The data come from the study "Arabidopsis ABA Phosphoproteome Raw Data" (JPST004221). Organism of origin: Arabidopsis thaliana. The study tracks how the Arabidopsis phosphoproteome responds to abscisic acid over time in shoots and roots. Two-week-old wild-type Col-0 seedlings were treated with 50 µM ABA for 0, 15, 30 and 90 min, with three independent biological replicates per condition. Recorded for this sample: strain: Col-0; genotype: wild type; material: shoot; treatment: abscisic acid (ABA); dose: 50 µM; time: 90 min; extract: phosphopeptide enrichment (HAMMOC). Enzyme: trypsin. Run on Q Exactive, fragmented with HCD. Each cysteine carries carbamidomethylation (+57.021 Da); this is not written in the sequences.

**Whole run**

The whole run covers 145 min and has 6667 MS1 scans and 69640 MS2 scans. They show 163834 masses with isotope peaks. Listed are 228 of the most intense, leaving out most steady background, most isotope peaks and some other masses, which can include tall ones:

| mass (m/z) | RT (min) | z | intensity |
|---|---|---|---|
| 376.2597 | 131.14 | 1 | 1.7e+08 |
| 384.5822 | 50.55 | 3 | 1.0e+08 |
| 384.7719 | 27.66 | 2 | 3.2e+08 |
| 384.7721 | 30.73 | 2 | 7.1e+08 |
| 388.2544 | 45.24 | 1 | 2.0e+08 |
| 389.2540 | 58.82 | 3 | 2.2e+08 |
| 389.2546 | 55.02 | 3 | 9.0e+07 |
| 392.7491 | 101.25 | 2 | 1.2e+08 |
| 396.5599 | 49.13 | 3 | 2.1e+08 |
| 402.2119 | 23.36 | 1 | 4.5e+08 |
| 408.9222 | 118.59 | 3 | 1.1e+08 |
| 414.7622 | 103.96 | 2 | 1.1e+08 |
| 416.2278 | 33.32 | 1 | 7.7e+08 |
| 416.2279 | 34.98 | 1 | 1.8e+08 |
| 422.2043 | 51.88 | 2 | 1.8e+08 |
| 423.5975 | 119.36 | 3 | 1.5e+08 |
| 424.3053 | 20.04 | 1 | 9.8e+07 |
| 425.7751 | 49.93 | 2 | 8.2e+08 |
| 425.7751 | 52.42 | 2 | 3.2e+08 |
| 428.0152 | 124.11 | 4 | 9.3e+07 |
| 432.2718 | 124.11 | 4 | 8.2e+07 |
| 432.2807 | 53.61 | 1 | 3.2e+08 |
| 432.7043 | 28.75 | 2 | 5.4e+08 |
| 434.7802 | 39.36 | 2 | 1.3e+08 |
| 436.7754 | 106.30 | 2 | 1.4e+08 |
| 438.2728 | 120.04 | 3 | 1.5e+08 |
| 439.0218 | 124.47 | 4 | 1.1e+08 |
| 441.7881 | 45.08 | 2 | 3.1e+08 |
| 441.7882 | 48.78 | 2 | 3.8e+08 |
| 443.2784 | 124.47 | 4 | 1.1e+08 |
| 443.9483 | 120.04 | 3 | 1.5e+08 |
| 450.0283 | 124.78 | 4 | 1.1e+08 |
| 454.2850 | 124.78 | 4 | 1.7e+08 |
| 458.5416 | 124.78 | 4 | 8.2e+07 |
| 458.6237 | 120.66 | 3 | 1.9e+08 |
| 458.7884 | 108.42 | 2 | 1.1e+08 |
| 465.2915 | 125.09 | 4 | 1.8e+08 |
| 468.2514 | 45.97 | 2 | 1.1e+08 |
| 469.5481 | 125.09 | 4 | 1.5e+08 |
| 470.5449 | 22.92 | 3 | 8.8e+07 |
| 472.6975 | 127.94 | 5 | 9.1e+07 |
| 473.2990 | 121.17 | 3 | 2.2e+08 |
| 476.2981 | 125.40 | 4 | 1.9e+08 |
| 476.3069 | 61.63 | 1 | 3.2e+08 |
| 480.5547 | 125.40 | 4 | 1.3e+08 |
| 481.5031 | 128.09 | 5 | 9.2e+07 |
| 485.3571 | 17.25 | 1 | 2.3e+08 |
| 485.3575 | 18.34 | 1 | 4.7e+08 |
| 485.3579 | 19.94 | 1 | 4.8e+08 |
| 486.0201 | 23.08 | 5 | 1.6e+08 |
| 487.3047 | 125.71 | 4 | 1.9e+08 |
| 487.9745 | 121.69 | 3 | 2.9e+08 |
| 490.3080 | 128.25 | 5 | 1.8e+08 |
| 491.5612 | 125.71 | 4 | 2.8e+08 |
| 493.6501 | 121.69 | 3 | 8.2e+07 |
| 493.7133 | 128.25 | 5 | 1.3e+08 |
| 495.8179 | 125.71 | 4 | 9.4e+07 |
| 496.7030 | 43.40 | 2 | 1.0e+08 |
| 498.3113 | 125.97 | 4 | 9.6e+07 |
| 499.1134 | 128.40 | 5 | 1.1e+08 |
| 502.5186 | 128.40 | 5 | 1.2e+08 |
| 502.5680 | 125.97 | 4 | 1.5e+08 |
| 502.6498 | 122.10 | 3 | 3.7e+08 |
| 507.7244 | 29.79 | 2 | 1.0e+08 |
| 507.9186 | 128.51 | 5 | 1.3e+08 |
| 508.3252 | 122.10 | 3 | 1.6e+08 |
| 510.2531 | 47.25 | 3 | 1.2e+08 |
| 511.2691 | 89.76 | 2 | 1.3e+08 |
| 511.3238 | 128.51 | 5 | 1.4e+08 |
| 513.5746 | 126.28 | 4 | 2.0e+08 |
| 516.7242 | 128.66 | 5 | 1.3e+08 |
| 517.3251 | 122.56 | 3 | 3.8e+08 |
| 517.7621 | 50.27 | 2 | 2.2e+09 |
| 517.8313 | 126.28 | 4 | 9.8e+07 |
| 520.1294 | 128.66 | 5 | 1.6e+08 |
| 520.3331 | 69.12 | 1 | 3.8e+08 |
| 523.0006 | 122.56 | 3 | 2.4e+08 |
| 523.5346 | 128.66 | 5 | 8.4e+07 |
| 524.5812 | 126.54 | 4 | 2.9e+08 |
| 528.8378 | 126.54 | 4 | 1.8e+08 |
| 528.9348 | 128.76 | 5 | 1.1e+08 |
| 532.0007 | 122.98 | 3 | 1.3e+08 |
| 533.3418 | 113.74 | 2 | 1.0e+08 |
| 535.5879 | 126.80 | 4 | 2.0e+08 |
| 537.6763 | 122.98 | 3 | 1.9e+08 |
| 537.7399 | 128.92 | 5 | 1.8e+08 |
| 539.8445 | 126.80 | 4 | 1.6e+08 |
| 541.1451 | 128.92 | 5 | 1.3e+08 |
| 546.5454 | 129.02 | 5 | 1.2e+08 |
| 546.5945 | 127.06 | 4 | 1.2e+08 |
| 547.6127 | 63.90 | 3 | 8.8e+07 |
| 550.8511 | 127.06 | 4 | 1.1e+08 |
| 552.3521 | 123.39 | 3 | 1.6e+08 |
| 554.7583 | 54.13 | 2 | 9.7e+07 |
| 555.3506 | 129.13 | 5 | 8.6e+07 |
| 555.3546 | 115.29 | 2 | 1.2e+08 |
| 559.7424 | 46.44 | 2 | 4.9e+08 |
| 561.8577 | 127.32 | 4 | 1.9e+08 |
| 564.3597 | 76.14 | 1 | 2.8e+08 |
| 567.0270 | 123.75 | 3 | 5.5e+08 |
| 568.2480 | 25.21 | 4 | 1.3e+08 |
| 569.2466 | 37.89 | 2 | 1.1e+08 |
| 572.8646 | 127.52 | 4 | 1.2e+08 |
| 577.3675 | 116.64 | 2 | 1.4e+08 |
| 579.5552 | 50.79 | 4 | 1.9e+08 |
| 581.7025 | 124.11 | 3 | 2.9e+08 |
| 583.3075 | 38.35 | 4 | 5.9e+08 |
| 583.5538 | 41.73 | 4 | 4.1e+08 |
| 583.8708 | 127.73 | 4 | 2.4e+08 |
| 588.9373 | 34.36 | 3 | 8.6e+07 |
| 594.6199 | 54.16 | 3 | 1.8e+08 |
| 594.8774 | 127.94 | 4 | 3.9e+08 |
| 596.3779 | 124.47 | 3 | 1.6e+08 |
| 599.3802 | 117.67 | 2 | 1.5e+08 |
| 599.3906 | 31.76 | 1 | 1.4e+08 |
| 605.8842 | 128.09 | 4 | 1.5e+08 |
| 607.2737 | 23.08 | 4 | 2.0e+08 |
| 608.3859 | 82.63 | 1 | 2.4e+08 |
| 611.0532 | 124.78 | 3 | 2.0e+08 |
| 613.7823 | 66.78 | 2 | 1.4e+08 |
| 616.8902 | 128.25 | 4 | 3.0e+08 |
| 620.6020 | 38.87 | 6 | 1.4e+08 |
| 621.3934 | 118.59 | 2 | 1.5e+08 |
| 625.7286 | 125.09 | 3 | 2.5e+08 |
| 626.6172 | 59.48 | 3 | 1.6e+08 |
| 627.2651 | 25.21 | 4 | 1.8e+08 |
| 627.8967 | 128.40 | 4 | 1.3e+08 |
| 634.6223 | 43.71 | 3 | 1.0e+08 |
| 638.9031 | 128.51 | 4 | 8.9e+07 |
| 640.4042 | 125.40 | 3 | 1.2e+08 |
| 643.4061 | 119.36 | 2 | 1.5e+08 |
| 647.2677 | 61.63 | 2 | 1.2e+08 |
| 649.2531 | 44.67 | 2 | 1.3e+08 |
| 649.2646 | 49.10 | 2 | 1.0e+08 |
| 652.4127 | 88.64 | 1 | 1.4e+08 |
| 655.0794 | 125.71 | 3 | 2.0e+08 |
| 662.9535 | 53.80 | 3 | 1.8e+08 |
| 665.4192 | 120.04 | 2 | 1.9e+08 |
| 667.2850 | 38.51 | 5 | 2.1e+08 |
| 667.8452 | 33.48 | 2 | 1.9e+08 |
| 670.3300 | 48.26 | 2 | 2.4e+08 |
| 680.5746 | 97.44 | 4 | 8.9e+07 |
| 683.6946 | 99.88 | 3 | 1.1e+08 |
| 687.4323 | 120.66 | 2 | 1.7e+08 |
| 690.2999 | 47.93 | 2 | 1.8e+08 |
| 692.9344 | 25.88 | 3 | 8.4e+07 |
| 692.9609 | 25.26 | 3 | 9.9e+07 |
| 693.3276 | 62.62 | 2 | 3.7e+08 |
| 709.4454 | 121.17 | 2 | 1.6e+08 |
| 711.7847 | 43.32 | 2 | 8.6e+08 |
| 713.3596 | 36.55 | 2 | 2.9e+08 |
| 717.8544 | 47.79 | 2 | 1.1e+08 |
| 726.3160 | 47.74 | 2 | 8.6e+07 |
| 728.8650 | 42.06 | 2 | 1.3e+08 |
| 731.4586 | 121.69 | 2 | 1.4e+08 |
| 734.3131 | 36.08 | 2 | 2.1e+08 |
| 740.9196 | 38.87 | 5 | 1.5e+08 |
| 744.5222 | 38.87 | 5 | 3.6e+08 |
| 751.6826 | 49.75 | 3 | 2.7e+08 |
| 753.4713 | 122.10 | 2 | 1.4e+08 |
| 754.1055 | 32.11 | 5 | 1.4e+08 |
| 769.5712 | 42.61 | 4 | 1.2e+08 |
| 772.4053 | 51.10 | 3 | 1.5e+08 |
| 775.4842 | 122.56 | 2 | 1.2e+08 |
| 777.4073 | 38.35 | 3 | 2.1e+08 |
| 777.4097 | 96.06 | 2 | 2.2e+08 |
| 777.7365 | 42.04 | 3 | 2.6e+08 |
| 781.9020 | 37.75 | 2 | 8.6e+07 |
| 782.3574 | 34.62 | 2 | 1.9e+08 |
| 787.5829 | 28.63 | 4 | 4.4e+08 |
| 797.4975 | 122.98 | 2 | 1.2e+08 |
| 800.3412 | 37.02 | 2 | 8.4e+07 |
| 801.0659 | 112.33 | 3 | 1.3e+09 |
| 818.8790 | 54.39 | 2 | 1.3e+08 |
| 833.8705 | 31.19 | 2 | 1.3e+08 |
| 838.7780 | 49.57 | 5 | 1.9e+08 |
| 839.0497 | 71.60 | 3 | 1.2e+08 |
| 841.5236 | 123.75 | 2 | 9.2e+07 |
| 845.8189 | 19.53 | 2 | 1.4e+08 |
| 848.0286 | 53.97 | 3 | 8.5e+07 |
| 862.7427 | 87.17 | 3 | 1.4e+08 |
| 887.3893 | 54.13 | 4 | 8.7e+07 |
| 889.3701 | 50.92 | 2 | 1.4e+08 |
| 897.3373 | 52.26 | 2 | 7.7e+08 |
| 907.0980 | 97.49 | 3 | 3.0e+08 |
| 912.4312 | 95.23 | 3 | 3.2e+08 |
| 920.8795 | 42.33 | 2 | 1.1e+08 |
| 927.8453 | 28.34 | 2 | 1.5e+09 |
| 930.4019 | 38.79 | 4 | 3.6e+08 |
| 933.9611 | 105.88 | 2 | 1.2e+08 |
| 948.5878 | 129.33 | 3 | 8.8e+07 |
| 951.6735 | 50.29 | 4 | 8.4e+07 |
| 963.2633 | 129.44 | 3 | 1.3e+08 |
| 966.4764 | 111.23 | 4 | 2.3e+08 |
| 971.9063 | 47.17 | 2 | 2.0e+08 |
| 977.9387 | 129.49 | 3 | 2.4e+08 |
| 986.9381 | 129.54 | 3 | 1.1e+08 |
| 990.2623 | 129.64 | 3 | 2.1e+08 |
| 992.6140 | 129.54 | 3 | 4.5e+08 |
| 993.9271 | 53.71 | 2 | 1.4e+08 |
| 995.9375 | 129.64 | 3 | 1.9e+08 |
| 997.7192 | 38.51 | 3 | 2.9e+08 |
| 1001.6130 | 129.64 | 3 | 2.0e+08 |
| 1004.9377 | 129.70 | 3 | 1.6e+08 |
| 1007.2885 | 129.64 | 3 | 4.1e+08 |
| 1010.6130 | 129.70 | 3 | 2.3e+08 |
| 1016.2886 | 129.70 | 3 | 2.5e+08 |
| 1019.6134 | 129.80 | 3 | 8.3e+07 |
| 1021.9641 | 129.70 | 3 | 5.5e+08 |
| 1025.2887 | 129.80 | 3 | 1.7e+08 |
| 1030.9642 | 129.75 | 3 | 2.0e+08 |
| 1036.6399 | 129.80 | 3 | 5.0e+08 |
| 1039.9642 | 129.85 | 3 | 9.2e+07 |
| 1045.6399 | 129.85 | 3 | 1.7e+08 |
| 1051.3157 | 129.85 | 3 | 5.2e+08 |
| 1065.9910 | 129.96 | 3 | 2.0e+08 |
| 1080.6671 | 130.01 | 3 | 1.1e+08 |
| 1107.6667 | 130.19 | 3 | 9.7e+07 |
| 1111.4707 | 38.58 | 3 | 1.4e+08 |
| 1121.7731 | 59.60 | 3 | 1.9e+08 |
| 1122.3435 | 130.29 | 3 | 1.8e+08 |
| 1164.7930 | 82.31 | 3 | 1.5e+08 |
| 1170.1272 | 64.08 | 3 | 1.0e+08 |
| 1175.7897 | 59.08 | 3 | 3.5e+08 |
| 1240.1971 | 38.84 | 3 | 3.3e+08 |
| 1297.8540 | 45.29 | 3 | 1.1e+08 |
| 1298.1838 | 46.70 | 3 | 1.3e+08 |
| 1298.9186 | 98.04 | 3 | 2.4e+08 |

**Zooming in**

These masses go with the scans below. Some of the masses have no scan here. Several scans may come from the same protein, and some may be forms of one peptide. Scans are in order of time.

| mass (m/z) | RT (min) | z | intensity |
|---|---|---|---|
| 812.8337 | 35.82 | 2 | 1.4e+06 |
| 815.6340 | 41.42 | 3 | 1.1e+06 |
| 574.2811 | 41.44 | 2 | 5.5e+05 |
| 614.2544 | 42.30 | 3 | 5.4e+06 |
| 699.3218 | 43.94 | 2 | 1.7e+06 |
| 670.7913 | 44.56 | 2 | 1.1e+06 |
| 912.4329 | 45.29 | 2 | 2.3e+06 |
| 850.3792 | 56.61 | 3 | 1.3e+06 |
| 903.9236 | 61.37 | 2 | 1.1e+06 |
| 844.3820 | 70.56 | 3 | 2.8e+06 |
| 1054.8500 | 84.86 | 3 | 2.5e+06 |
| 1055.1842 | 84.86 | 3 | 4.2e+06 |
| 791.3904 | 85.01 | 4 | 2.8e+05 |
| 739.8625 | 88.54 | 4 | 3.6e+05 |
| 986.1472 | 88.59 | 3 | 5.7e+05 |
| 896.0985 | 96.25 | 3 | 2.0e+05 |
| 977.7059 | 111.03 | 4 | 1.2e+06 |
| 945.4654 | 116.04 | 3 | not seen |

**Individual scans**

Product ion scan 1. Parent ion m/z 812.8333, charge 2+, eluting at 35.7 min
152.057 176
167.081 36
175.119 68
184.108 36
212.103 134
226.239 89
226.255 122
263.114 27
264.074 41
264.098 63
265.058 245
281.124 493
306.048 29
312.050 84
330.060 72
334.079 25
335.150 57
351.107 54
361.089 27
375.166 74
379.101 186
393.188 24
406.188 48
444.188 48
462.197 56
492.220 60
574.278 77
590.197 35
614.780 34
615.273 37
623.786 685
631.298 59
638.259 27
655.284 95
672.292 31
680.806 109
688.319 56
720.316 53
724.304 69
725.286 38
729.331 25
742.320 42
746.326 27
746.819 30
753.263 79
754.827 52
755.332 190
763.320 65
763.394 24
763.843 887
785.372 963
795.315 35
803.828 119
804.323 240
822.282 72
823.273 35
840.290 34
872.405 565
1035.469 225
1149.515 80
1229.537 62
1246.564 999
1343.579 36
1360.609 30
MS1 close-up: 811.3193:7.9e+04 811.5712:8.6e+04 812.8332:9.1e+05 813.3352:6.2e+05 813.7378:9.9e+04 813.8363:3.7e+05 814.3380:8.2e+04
Assignment: S(ph)PNPNYSPGGPAACR (99%)
Identified fragments: b2-98 167.081 | y1 175.119 | PN-28 internal 184.108 | PN internal 212.103 | b2 265.058 | b3-98 281.124 | y2 335.150 | a3 351.107 | b3-18 361.089 | PNY internal 375.166 | b3 379.101 | y8(2+) 393.188 | y3 406.188 | PNYS internal 462.197 | b5-98 492.220 | y5 574.278 | b5 590.197 | y12-18(2+) 614.780 | y12-17(2+) 615.273 | y12(2+) 623.786 | y6 631.298 | b6-98 655.284 | y13-17(2+) 672.292 | y13(2+) 680.806 | y7 688.319 | y14(2+) 729.331 | b7-98 742.320 | b6 753.263 | precursor-98(2+) 763.843 | y8 785.372 | precursor-18(2+) 803.828 | precursor-17(2+) 804.323 | b7-18 822.282 | b7-17 823.273 | b7 840.290 | y9 872.405 | y10 1035.469 | y11 1149.515 | y12-17 1229.537 | y12 1246.564 | y13-17 1343.579 | y13 1360.609

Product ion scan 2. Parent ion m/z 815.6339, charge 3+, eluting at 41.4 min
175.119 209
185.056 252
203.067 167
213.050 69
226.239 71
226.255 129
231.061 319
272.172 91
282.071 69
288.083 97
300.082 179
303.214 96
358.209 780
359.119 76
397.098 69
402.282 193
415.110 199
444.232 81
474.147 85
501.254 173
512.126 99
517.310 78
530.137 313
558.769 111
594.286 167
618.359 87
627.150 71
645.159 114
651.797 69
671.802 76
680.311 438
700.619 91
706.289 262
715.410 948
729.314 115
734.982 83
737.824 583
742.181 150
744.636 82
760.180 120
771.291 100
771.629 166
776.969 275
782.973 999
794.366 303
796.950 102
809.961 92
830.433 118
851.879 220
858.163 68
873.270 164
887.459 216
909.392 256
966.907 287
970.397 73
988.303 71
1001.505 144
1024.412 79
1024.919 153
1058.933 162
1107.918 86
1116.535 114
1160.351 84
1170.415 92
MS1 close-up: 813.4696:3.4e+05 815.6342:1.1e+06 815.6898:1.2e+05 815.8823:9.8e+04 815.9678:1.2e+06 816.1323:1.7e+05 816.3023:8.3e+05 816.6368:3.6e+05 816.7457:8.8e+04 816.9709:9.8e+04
Assignment: DDS(ph)DDDDLDGDADNGDPTDVKR (99%)
Identified fragments: y1 175.119 | a2 203.067 | b2-18 213.050 | b2 231.061 | DGD internal 288.083 | b3-98 300.082 | y2 303.214 | y6(2+) 358.209 | DGDA internal 359.119 | y3 402.282 | b4-98 415.110 | y8(2+) 444.232 | y9(2+) 501.254 | y4 517.310 | b5-98 530.137 | y10(2+) 558.769 | y11(2+) 594.286 | y5 618.359 | b6-98 645.159 | y12(2+) 651.797 | y13-17(2+) 671.802 | y13(2+) 680.311 | y6 715.410 | y14-17(2+) 729.314 | y14(2+) 737.824 | precursor-98(3+) 782.973 | y15(2+) 794.366 | precursor-17(3+) 809.961 | y7 830.433 | y16(2+) 851.879 | b7 858.163 | b8-98 873.270 | y8 887.459 | y17(2+) 909.392 | y18(2+) 966.907 | b9-98 988.303 | y9 1001.505 | y19(2+) 1024.412 | y19(2+) isotope 1024.919 | y20-98(2+) 1058.933 | y20(2+) 1107.918 | y10 1116.535 | b11-98 1160.351

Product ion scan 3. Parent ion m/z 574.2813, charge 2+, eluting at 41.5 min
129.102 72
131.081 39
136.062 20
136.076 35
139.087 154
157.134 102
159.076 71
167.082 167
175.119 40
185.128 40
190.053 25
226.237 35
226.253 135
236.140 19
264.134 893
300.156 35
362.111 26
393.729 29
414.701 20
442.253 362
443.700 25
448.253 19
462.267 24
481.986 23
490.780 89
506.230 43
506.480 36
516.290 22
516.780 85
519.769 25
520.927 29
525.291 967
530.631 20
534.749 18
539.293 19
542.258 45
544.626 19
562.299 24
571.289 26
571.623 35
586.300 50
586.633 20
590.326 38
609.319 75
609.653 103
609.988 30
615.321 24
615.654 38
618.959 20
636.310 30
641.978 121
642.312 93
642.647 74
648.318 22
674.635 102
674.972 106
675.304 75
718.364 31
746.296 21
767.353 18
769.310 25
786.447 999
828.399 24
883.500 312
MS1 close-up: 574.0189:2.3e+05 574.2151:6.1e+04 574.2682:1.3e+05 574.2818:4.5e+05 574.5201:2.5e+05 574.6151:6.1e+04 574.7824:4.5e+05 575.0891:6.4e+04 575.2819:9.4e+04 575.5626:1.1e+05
Assignment: S(ph)PPPVQSLSR (99%)
Identified fragments: b2-98 167.082 | y1 175.119 | b3-98 264.134 | b3 362.111 | y7(2+) 393.729 | y8(2+) 442.253 | y4 462.267 | y9(2+) 490.780 | precursor-98(2+) 525.291 | y5 590.326 | y7 786.447 | y8 883.500

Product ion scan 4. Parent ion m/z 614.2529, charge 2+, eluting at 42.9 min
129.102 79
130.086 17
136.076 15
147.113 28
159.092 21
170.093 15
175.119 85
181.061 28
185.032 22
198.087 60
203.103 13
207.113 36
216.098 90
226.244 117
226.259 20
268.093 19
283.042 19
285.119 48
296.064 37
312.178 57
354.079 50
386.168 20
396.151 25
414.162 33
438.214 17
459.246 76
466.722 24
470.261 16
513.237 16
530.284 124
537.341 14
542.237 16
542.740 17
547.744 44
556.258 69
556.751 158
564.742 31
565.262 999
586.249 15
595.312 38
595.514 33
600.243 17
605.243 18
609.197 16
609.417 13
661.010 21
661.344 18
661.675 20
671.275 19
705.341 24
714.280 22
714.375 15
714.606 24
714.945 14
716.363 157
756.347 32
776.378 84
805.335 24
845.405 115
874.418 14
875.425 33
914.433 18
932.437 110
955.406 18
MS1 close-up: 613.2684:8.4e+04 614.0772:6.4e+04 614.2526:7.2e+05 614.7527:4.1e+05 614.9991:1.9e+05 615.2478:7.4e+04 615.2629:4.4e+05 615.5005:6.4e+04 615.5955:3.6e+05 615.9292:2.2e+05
Assignment: S(ph)QSEWAFHR (99%)
Identified fragments: imm(W) 159.092 | y1 175.119 | b2-98 198.087 | QS internal 216.098 | b3-98 285.119 | b2 296.064 | y2 312.178 | b4-98 414.162 | y3 459.246 | y7(2+) 466.722 | y4 530.284 | precursor-98(2+) 565.262 | b5-98 600.243 | precursor-18(2+) 605.243 | b6-98 671.275 | y5 716.363 | y6 845.405 | y7-18 914.433 | y7 932.437 | b8-98 955.406

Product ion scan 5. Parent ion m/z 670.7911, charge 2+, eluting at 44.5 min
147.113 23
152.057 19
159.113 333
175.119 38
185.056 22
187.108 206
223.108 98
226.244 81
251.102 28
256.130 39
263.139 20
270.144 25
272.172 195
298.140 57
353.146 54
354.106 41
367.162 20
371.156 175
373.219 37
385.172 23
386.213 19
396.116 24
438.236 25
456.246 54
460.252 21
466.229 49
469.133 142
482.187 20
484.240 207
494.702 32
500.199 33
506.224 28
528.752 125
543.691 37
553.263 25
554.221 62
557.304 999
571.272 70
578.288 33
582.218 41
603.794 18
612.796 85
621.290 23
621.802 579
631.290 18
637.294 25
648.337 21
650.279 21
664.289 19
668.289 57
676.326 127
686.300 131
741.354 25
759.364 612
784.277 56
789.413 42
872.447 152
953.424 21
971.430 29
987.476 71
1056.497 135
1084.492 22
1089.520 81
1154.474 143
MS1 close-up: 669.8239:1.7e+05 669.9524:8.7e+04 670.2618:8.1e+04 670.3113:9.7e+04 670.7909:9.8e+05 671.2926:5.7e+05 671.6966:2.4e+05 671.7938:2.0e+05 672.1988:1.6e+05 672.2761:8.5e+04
Assignment: SVS(ph)DLSDPSTPR (99%)
Identified fragments: a2 159.113 | y1 175.119 | b2 187.108 | b3-98 256.130 | y2 272.172 | b3 354.106 | b4-98 371.156 | y3 373.219 | S(ph)DL internal 396.116 | y4 460.252 | b4 469.133 | b5-98 484.240 | y10-98(2+) 528.752 | a5 554.221 | y5 557.304 | b6-98 571.272 | y11-98(2+) 578.288 | b5 582.218 | precursor-98(2+) 621.802 | b7-98 686.300 | y7-18 741.354 | y7 759.364 | b7 784.277 | y8 872.447 | b10-98 971.430 | y9 987.476 | y10-98 1056.497 | y10 1154.474

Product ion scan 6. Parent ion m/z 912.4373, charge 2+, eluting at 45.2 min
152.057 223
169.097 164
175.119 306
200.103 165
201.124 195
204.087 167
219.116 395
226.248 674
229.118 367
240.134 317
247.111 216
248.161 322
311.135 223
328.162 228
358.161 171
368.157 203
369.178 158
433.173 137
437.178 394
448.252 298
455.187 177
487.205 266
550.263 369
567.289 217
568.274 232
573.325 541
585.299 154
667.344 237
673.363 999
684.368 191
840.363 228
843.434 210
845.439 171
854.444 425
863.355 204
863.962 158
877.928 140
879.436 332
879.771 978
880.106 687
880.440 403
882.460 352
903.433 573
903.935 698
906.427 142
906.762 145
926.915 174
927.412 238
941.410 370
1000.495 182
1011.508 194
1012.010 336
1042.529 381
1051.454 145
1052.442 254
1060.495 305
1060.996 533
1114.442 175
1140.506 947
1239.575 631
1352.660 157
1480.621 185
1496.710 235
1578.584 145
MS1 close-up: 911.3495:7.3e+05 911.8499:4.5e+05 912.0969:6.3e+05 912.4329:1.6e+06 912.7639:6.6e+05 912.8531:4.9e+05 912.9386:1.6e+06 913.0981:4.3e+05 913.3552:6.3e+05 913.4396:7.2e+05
Assignment: QAQGSIVAQTS(ph)PGASSVR (98%)
Identified fragments: y1 175.119 | b2 200.103 | SI internal 201.124 | b3-17 311.135 | b3 328.162 | b4-17 368.157 | y4 448.252 | b5-17 455.187 | b6-18 567.289 | b6-17 568.274 | b6 585.299 | b7-17 667.344 | y7 673.363 | b7 684.368 | y8 840.363 | y9-98 843.434 | precursor-18(2+) 903.433 | precursor-18(2+) isotope 903.935 | y9 941.410 | y11-98 1042.529 | y10-18 1051.454 | y10-17 1052.442 | y11 1140.506 | y12 1239.575 | y13 1352.660 | y15 1496.710

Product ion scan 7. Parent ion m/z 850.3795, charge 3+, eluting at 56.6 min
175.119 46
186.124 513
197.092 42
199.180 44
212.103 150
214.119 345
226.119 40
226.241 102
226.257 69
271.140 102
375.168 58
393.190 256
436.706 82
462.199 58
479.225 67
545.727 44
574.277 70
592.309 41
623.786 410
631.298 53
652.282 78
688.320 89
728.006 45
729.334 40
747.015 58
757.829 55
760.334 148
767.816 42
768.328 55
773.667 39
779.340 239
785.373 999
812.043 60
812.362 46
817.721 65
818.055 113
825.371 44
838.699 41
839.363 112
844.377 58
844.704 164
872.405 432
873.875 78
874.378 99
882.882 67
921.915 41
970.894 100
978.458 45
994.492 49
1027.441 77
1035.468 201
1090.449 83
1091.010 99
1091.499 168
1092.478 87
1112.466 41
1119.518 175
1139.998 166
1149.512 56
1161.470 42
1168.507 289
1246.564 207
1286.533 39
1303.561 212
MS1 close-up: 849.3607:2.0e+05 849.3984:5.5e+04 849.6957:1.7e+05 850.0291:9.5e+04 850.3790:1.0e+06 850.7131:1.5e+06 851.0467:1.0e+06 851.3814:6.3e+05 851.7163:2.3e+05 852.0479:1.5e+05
Compared with scan 1, this peptide measures about 924.46 Da heavier. Shared peaks include scan 1's y8, y8(2+), y9, y10, y11, y12, y12(2+) and y14(2+). Shifted by that mass: that scan's b3 to 1303.561 (b12 here).
Assignment: NVGPGAICRS(ph)PNPNYSPGGPAACR (99%)
Identified fragments: y1 175.119 | a2 186.124 | b2-17 197.092 | PN internal 212.103 | b2 214.119 | PGA internal 226.119 | b3 271.140 | PNY internal 375.168 | y8(2+) 393.190 | y9(2+) 436.706 | PNYS internal 462.199 | b6-17 479.225 | y5 574.277 | b7-17 592.309 | y12(2+) 623.786 | y6 631.298 | b12(2+) 652.282 | y7 688.320 | y14(2+) 729.334 | b14(2+) 757.829 | y21(3+) 760.334 | y22(3+) 779.340 | y8 785.373 | y23(3+) 812.362 | precursor-98(3+) 817.721 | precursor-98(3+) isotope 818.055 | b15(2+) 839.363 | precursor-18(3+) 844.377 | precursor-17(3+) 844.704 | y9 872.405 | b16-18(2+) 873.875 | b16-18(2+) isotope 874.378 | b16(2+) 882.882 | y17-98(2+) 921.915 | y17(2+) 970.894 | y18-98(2+) 978.458 | b10-98 994.492 | y18(2+) 1027.441 | y10 1035.468 | y21-98(2+) 1091.010 | y22-98(2+) 1119.518 | y21(2+) 1139.998 | y11 1149.512 | y22(2+) 1168.507 | y12 1246.564 | b12-17 1286.533 | b12 1303.561

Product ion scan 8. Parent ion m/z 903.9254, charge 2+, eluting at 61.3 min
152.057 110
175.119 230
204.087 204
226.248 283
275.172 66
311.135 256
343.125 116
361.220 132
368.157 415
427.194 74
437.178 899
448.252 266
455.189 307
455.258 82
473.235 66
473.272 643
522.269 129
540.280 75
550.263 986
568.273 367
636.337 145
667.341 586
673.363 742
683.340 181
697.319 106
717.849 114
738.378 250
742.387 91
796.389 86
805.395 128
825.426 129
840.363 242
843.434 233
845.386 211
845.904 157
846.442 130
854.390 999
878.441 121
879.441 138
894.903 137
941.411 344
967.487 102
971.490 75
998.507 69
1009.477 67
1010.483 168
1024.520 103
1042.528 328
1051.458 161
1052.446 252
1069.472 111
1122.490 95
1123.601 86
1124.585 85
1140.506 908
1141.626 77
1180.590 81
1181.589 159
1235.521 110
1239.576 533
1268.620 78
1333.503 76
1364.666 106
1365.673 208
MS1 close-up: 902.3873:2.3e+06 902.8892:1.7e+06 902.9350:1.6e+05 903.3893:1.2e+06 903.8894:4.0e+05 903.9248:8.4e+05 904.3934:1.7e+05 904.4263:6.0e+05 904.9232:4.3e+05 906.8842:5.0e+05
Relative to scan 6, the neutral mass is about 17.02 Da lighter. Shared peaks include that scan's y1, y4, y7, y8, y9, y11 and y12. Moved by the same mass: scan 6's b3 to 311.135, b6 to 568.273, b7 to 667.341.
Assignment: (pyro)-QAQGSIVAQTS(ph)PGASSVR (99%)
Identified fragments: y1 175.119 | b3 311.135 | y3 361.220 | b4 368.157 | a5 427.194 | b5-18 437.178 | y4 448.252 | b5 455.189 | a6 540.280 | b6-18 550.263 | b6 568.273 | b7 667.341 | y7 673.363 | b8 738.378 | y8-98 742.387 | y8 840.363 | y9-98 843.434 | y9 941.411 | b10 967.487 | y10-98 971.490 | y11-98 1042.528 | y10-18 1051.458 | y10-17 1052.446 | y10 1069.472 | y11-18 1122.490 | y11 1140.506 | y12 1239.576

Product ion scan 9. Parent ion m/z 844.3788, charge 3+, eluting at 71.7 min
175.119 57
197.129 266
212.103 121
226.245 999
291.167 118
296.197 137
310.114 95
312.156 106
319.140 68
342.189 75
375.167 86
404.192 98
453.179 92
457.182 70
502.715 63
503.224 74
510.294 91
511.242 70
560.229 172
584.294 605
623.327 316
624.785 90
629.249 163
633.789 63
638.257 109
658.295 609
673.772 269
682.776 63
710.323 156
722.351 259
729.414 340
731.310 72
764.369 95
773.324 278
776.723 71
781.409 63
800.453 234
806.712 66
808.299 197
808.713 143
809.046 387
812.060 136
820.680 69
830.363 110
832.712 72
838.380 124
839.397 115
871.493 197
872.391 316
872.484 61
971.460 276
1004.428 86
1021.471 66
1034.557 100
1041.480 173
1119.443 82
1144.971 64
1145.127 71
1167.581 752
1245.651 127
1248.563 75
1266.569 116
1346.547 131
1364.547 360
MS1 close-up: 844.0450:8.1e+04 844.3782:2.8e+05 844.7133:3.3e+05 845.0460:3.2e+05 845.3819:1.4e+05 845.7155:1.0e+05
Assignment: NRAPS(ph)SDPVDSSAPVVVDPNQYH (55%); else NRAPSS(ph)DPVDSSAPVVVDPNQYH (45%)
Localization is not certain.
Identified fragments (best match): PV internal 197.129 | PN internal 212.103 | PVV internal 296.197 | DPV internal 312.156 | y2 319.140 | b3 342.189 | b8-98(2+) 404.192 | b8(2+) 453.179 | b9(2+) 502.715 | PNQY internal 503.224 | PVVVD internal 510.294 | b10-98(2+) 511.242 | b10(2+) 560.229 | y10(2+) 584.294 | b13-98(2+) 633.789 | b12-18(2+) 638.257 | y5 658.295 | b13-18(2+) 673.772 | b13(2+) 682.776 | b7-98 710.323 | b14(2+) 731.310 | y6 773.324 | b7 808.299 | b16(2+) 830.363 | precursor-18(3+) 838.380 | y7 872.391 | y8 971.460 | b9 1004.428 | b10-98 1021.471 | b10 1119.443 | y10 1167.581 | b13-98 1266.569 | b13-18 1346.547 | b13 1364.547

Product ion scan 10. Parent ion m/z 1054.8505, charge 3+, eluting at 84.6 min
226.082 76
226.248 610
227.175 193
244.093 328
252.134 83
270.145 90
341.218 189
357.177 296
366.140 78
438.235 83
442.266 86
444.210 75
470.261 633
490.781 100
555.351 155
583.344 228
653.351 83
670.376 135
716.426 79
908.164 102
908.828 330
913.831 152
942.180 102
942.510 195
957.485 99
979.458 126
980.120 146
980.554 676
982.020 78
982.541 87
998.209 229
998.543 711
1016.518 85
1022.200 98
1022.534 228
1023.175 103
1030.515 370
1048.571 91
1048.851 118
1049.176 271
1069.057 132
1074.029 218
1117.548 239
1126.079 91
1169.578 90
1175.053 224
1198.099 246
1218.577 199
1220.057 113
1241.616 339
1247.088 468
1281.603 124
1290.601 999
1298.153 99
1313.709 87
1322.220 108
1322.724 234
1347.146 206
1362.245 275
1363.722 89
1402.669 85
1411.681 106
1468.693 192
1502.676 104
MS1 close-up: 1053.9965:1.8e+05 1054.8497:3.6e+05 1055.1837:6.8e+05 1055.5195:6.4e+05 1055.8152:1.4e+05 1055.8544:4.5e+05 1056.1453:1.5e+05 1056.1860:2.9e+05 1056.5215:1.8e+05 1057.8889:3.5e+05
Assignment: LINELSGSDSSPTTNTIERS(ph)PPPVQSLSR (70%); else LINELSGSDSSPTTNT(ph)IERSPPPVQSLSR (5%); else LINELSGSDSSPTT(ph)NTIERSPPPVQSLSR (5%)
Localization is not certain.
Identified fragments (best match): NE-18 internal 226.082 | b2 227.175 | NE internal 244.093 | b3 341.218 | INE internal 357.177 | a4 442.266 | NELS internal 444.210 | b4 470.261 | y9(2+) 490.781 | a5 555.351 | b5 583.344 | b6-17 653.351 | b6 670.376 | y27(3+) 979.458 | y9 980.554 | precursor-98(3+) 1022.200 | precursor-98(3+) isotope 1022.534 | y18(2+) 1030.515 | precursor-18(3+) 1048.851 | precursor-17(3+) 1049.176 | y19(2+) 1074.029 | y20(2+) 1117.548 | y21-98(2+) 1126.079 | y22-98(2+) 1169.578 | y21(2+) 1175.053 | y23-98(2+) 1198.099 | y22(2+) 1218.577 | y24-98(2+) 1241.616 | y23(2+) 1247.088 | y24-18(2+) 1281.603 | y24(2+) 1290.601 | y25-98(2+) 1298.153 | y25(2+) 1347.146 | b14 1402.669 | y27(2+) 1468.693

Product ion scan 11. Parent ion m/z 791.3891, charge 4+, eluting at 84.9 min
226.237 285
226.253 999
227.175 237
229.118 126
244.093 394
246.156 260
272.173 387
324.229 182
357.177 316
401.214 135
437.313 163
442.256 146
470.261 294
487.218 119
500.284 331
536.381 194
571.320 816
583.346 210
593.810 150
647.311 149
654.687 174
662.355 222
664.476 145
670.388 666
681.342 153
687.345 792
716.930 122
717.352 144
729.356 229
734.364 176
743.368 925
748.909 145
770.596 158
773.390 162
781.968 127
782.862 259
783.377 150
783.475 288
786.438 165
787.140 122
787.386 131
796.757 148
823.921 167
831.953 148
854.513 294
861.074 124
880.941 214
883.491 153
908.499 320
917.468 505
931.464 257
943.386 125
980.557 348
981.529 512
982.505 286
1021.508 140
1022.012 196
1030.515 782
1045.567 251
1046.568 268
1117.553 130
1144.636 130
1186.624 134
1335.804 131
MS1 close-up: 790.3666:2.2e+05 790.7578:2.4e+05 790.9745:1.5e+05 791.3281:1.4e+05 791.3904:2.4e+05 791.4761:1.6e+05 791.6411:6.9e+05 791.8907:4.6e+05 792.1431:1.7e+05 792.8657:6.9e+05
Compared with scan 3, the neutral mass is about 2014.98 Da heavier. Shared peaks include that scan's y7, y8 and y8(2+).
Assignment: LINELSGSDSSPTTNTIERS(ph)PPPVQSLSR (85%)
Identified fragments: b2 227.175 | INE internal 357.177 | y8(2+) 442.256 | b4 470.261 | TIER internal 500.284 | b5 583.346 | b6 670.388 | y18(3+) 687.345 | y13(2+) 773.390 | y7 786.438 | precursor-17(4+) 787.140 | precursor-17(4+) isotope 787.386 | y14(2+) 823.921 | y15-98(2+) 831.953 | y15(2+) 880.941 | y8 883.491 | y16(2+) 931.464 | y9 980.557 | y18-98(2+) 981.529 | y18-18(2+) 1021.508 | y18-17(2+) 1022.012 | y18(2+) 1030.515 | y20(2+) 1117.553
Probably co-isolated: LPILVKGVLTGEDAR [z=2] - y2 246.156 | b3 324.229 | b4 437.313 | b5 536.381 | b6 664.476 | y9 917.468 | y10 1045.567 | y11 1144.636

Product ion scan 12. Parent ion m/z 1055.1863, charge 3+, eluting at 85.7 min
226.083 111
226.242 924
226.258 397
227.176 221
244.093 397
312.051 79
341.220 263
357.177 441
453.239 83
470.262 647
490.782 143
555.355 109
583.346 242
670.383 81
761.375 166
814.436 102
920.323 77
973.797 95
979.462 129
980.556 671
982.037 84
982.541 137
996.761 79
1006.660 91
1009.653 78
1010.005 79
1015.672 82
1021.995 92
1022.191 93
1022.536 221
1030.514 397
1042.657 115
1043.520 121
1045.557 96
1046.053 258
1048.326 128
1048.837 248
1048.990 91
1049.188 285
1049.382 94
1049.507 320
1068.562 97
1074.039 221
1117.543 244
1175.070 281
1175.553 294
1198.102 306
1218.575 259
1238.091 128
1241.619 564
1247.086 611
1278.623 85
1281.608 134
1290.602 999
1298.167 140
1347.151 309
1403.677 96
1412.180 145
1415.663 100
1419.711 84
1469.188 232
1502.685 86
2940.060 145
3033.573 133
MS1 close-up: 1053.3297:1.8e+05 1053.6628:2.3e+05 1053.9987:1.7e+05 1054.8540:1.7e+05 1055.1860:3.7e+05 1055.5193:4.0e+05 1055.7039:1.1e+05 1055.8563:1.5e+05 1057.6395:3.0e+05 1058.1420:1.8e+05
Assignment: LINELSGSDSSPTTNTIERS(ph)PPPVQSLSR picked at isotope +1 (70%); else LINELSGSDSSPTTNT(ph)IERSPPPVQSLSR picked at isotope +1 (5%); else LINELSGSDSSPTT(ph)NTIERSPPPVQSLSR picked at isotope +1 (5%)
Localization is not certain.
Identified fragments (best match): NE-18 internal 226.083 | b2 227.176 | NE internal 244.093 | b3 341.220 | INE internal 357.177 | b4-17 453.239 | b4 470.262 | y9(2+) 490.782 | a5 555.355 | b5 583.346 | b6 670.383 | b8 814.436 | y27(3+) 979.462 | y9 980.556 | y18-17(2+) 1021.995 | precursor-98(3+) 1022.191 | y18(2+) 1030.514 | precursor-18(3+) 1048.837 | precursor-17(3+) 1049.188 | y20-98(2+) 1068.562 | y19(2+) 1074.039 | y20(2+) 1117.543 | y21(2+) 1175.070 | y23-98(2+) 1198.102 | y22(2+) 1218.575 | y23-18(2+) 1238.091 | y24-98(2+) 1241.619 | y23(2+) 1247.086 | y24-18(2+) 1281.608 | y24(2+) 1290.602 | y25-98(2+) 1298.167 | y25(2+) 1347.151 | y12-17 1415.663 | y27-98(2+) 1419.711

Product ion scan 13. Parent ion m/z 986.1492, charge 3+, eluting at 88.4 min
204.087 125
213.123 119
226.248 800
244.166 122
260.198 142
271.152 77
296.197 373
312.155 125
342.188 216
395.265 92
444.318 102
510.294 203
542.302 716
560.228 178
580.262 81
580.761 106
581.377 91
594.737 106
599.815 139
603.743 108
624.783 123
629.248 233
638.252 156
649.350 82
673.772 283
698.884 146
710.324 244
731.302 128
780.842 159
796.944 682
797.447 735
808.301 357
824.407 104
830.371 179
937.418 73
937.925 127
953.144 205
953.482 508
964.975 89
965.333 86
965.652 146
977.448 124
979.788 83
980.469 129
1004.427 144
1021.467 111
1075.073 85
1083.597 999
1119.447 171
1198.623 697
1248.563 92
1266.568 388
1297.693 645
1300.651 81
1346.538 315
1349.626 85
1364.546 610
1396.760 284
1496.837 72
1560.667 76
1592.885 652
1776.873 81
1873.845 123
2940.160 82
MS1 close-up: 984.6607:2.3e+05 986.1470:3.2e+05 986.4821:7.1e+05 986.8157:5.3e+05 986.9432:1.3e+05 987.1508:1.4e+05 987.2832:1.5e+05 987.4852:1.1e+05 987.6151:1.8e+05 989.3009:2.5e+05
Assignment: NRAPS(ph)SDPVDSSAPVVVDPNQYHAILK (60%); else NRAPSS(ph)DPVDSSAPVVVDPNQYHAILK (40%)
Localization is not certain.
Identified fragments (best match): y2 260.198 | b2 271.152 | PVV internal 296.197 | DPV internal 312.155 | b3 342.188 | PVVV internal 395.265 | y4 444.318 | PVVVD internal 510.294 | y9(2+) 542.302 | b10(2+) 560.228 | y5 581.377 | b11-18(2+) 594.737 | y10(2+) 599.815 | b11(2+) 603.743 | b12-18(2+) 638.252 | y11(2+) 649.350 | b13-18(2+) 673.772 | y12(2+) 698.884 | b7-98 710.324 | b14(2+) 731.302 | b15(2+) 780.842 | y14(2+) 796.944 | y14(2+) isotope 797.447 | b7 808.301 | b16(2+) 830.371 | b18(2+) 937.418 | b18(2+) isotope 937.925 | precursor-98(3+) 953.482 | precursor-17(3+) 980.469 | b9 1004.427 | b10-98 1021.467 | y20(2+) 1075.073 | y9 1083.597 | b10 1119.447 | y10 1198.623 | b13-98 1266.568 | y11 1297.693 | b13-18 1346.538 | b13 1364.546 | y12 1396.760 | b15 1560.667 | y14 1592.885 | b18 1873.845

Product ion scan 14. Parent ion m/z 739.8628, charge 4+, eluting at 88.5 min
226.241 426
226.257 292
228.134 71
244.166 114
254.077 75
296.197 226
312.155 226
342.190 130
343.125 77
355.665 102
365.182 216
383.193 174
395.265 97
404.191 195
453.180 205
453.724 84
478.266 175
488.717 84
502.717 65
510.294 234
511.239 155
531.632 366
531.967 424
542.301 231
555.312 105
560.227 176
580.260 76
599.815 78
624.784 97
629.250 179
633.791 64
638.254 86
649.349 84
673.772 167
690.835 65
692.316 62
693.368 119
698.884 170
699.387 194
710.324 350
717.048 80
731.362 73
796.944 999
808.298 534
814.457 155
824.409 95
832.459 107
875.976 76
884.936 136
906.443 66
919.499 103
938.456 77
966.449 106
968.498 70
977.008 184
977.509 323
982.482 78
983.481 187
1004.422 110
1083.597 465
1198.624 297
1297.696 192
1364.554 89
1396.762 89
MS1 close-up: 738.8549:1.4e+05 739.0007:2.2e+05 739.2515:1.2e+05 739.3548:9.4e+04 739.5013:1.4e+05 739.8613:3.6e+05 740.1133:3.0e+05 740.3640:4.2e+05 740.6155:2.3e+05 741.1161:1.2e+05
Assignment: NRAPS(ph)SDPVDSSAPVVVDPNQYHAILK (65%); else NRAPSS(ph)DPVDSSAPVVVDPNQYHAILK (25%)
Localization is not certain.
Identified fragments (best match): PVV internal 296.197 | DPV internal 312.155 | b3 342.190 | b7-98(2+) 355.665 | PVVV internal 395.265 | b8-98(2+) 404.191 | b8(2+) 453.180 | b9-98(2+) 453.724 | b9(2+) 502.717 | PVVVD internal 510.294 | b10-98(2+) 511.239 | y14(3+) 531.632 | y14(3+) isotope 531.967 | y9(2+) 542.301 | y15(3+) 555.312 | b10(2+) 560.227 | y10(2+) 599.815 | b13-98(2+) 633.791 | b12-18(2+) 638.254 | y11(2+) 649.349 | b13-18(2+) 673.772 | y12(2+) 698.884 | y12(2+) isotope 699.387 | b7-98 710.324 | y20(3+) 717.048 | y14(2+) 796.944 | b7 808.298 | y15(2+) 832.459 | y16(2+) 875.976 | b9-98 906.443 | y17(2+) 919.499 | y18-17(2+) 968.498 | y18(2+) 977.008 | y18(2+) isotope 977.509 | b9 1004.422 | y9 1083.597 | y10 1198.624 | y11 1297.696 | b13 1364.554 | y12 1396.762

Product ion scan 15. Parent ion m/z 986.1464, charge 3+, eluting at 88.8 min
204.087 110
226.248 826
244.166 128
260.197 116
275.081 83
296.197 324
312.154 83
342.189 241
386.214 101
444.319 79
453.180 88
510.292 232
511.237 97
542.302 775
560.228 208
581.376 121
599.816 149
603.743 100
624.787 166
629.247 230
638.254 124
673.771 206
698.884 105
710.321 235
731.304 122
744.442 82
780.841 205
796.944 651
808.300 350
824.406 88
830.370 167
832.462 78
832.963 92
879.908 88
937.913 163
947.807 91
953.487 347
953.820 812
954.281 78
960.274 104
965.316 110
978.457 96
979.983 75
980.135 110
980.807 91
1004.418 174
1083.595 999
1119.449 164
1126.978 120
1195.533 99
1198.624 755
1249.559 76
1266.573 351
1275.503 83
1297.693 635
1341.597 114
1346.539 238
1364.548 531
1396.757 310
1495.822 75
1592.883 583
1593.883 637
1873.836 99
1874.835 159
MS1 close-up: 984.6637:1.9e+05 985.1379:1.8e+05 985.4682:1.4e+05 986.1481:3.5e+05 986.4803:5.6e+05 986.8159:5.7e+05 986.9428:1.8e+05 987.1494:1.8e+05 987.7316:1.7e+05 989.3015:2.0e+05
Assignment: NRAPS(ph)SDPVDSSAPVVVDPNQYHAILK (50%); else NRAPSS(ph)DPVDSSAPVVVDPNQYHAILK (50%)
Localization is not certain.
Identified fragments (best match): y2 260.197 | PVV internal 296.197 | DPV internal 312.154 | b3 342.189 | y4 444.319 | b8(2+) 453.180 | PVVVD internal 510.292 | b10-98(2+) 511.237 | y9(2+) 542.302 | b10(2+) 560.228 | y5 581.376 | y10(2+) 599.816 | b11(2+) 603.743 | b12-18(2+) 638.254 | b13-18(2+) 673.771 | y12(2+) 698.884 | b7-98 710.321 | b14(2+) 731.304 | y6 744.442 | b15(2+) 780.841 | y14(2+) 796.944 | b7 808.300 | b16(2+) 830.370 | y15(2+) 832.462 | y15(2+) isotope 832.963 | b17(2+) 879.908 | precursor-98(3+) 953.487 | precursor-98(3+) isotope 953.820 | precursor-18(3+) 980.135 | b9 1004.418 | y9 1083.595 | b10 1119.449 | b12-98 1195.533 | y10 1198.624 | b13-98 1266.573 | b12-18 1275.503 | y11 1297.693 | b13-18 1346.539 | b13 1364.548 | y12 1396.757 | y13 1495.822 | y14 1592.883 | y14 isotope 1593.883 | b18 1873.836 | b18 isotope 1874.835

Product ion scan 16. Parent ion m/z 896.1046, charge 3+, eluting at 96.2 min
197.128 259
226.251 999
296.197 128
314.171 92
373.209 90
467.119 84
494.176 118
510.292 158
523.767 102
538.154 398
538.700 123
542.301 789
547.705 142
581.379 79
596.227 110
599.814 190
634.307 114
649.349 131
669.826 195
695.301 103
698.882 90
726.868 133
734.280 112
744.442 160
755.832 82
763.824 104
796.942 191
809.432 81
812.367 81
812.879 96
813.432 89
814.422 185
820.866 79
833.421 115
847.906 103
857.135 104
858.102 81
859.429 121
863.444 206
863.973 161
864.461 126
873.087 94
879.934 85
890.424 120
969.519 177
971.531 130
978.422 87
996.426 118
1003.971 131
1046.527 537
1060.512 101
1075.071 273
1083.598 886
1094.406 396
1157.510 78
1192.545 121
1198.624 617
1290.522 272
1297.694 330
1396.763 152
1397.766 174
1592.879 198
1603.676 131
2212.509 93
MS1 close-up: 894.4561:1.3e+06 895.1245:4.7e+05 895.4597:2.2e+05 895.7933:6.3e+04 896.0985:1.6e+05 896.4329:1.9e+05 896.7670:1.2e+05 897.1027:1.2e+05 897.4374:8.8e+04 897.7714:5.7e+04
Assignment: APS(ph)SDPVDSSAPVVVDPNQYHAILK (55%); else APSS(ph)DPVDSSAPVVVDPNQYHAILK (30%)
Localization is not certain.
Identified fragments (best match): PV internal 197.128 | PVV internal 296.197 | VVD internal 314.171 | PS(ph)SD internal 467.119 | PVVVD internal 510.292 | b5 538.154 | y9(2+) 542.301 | y5 581.379 | y10(2+) 599.814 | y11(2+) 649.349 | y12(2+) 698.882 | b7 734.280 | y6 744.442 | y14(2+) 796.942 | precursor-98(3+) 863.444 | precursor-17(3+) 890.424 | y8-17 969.519 | b11-98 996.426 | y20(2+) 1075.071 | y9 1083.598 | b11 1094.406 | b22(2+) 1157.510 | b13-98 1192.545 | y10 1198.624 | b13 1290.522 | y11 1297.694 | y12 1396.763 | y12 isotope 1397.766 | y14 1592.879 | b16 1603.676

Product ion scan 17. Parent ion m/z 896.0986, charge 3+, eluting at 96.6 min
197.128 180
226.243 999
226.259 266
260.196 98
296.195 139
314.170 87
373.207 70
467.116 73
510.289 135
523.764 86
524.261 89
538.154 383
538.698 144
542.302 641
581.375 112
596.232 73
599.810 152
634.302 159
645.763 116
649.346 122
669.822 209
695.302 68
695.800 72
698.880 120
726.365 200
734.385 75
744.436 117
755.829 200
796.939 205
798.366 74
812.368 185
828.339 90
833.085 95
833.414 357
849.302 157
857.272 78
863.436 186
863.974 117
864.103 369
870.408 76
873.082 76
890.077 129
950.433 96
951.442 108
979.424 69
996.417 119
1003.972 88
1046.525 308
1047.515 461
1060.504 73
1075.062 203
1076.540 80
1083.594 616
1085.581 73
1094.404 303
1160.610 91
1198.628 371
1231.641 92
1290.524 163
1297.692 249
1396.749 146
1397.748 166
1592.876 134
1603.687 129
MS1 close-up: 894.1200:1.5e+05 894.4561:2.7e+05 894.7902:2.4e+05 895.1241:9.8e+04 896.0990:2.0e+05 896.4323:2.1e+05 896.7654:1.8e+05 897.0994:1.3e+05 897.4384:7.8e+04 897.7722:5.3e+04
Assignment: APS(ph)SDPVDSSAPVVVDPNQYHAILK (55%); else APSS(ph)DPVDSSAPVVVDPNQYHAILK (30%)
Localization is not certain.
Identified fragments (best match): PV internal 197.128 | y2 260.196 | PVV internal 296.195 | VVD internal 314.170 | PS(ph)SD internal 467.116 | PVVVD internal 510.289 | b5 538.154 | y9(2+) 542.302 | y5 581.375 | y10(2+) 599.810 | y11(2+) 649.346 | y12(2+) 698.880 | y6 744.436 | y14(2+) 796.939 | b8 849.302 | precursor-98(3+) 863.436 | b11-98 996.417 | y20(2+) 1075.062 | y9 1083.594 | b11 1094.404 | y10 1198.628 | b13 1290.524 | y11 1297.692 | y12 1396.749 | y12 isotope 1397.748 | y14 1592.876 | b16 1603.687

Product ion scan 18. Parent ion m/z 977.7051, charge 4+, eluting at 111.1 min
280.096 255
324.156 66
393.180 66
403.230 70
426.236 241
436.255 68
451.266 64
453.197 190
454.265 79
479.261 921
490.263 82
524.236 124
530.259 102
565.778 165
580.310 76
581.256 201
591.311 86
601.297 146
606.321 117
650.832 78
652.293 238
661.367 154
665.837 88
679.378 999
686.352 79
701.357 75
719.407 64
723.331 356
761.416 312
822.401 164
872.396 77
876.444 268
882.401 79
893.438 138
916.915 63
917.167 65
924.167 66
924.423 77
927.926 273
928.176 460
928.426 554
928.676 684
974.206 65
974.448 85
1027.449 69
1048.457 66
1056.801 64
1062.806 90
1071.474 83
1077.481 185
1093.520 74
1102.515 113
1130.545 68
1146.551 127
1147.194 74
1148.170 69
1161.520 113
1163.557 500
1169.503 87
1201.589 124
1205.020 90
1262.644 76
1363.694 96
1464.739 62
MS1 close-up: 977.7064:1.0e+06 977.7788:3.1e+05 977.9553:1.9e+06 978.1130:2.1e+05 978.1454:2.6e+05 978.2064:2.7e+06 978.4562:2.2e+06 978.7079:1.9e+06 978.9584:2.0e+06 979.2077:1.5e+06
Assignment: unassigned

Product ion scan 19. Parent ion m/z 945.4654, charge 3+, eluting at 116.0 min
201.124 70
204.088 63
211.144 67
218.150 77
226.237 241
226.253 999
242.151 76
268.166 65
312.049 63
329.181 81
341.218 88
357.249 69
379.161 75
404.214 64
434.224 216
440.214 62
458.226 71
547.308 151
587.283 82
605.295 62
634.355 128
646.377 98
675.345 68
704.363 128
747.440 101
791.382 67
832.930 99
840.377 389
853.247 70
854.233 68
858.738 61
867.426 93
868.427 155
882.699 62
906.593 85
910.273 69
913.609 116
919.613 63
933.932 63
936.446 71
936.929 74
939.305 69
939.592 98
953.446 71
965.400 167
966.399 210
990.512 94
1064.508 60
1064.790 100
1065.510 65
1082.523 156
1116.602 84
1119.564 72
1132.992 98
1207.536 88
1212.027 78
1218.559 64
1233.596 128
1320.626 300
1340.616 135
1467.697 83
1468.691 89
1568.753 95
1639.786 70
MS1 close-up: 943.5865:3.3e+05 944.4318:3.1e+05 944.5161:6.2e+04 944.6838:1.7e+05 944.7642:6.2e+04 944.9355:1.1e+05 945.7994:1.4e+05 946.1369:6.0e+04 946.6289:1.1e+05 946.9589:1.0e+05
Assignment: ESLQFVTNYLATFSNEDTQVLSEAK (99%)
Identified fragments: y2-17 201.124 | y2 218.150 | y3-18 329.181 | QVL internal 341.218 | TNY internal 379.161 | y4 434.224 | b4-18 440.214 | b4 458.226 | y5 547.308 | b5-18 587.283 | b5 605.295 | y6 646.377 | b6 704.363 | y16-17(2+) 868.427 | y9 990.512 | b9-18 1064.508 | b9-18 isotope 1065.510 | b9 1082.523 | y10 1119.564 | y11 1233.596 | y12 1320.626 | y13 1467.697 | y13 isotope 1468.691 | y14 1568.753 | y15 1639.786

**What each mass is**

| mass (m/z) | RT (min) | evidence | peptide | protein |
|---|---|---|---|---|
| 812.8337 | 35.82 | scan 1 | S(ph)PNPNYSPGGPAACR | PBL8 |
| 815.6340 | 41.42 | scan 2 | DDS(ph)DDDDLDGDADNGDPTDVKR | BZIP25 |
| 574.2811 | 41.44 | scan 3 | S(ph)PPPVQSLSR | BZIP25 |
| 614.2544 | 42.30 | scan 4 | S(ph)QSEWAFHR | BZIP25 |
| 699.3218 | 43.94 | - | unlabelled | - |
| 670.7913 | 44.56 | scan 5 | SVS(ph)DLSDPSTPR | PBL8 |
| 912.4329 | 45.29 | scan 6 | QAQGSIVAQTS(ph)PGASSVR | BZIP25 |
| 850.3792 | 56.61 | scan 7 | NVGPGAICRS(ph)PNPNYSPGGPAACR | PBL8 |
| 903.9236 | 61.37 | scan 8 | (pyro)-QAQGSIVAQTS(ph)PGASSVR | BZIP25 |
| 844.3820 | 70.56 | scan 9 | NRAPS(ph)SDPVDSSAPVVVDPNQYH (site uncertain) | BZIP25 |
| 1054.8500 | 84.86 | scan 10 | LINELSGSDSSPTTNTIERS(ph)PPPVQSLSR (site uncertain) | BZIP25 |
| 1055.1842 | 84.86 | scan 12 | LINELSGSDSSPTTNTIERS(ph)PPPVQSLSR picked at isotope +1 (site uncertain) | BZIP25 |
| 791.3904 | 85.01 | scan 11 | LINELSGSDSSPTTNTIERS(ph)PPPVQSLSR | BZIP25 |
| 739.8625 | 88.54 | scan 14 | NRAPS(ph)SDPVDSSAPVVVDPNQYHAILK (site uncertain) | BZIP25 |
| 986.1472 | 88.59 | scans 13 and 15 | NRAPS(ph)SDPVDSSAPVVVDPNQYHAILK (site uncertain) | BZIP25 |
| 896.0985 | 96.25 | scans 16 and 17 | APS(ph)SDPVDSSAPVVVDPNQYHAILK (site uncertain) | BZIP25 |
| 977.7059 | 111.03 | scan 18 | unlabelled | - |
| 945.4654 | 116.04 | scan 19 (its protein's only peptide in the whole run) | ESLQFVTNYLATFSNEDTQVLSEAK | Eukaryotic translation initiation factor 3 subunit M (Q9LF21) (rests on one peptide) |

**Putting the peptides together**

- Scans 1, 5 and 7: 3 peptides of Probable serine/threonine-protein kinase PBL8 (PBL8, Q8GXZ3). These scans cover residues 29-40 and 385-408 of its 410 residues.
- Scans 2, 3, 4, 6, 8, 9, 10, 11, 12, 13, 14, 15, 16 and 17: 8 peptides of Basic leucine zipper 25 (BZIP25, Q9M1G6). These scans cover residues 43-80, 113-139, 170-187 and 211-232 of its 403 residues.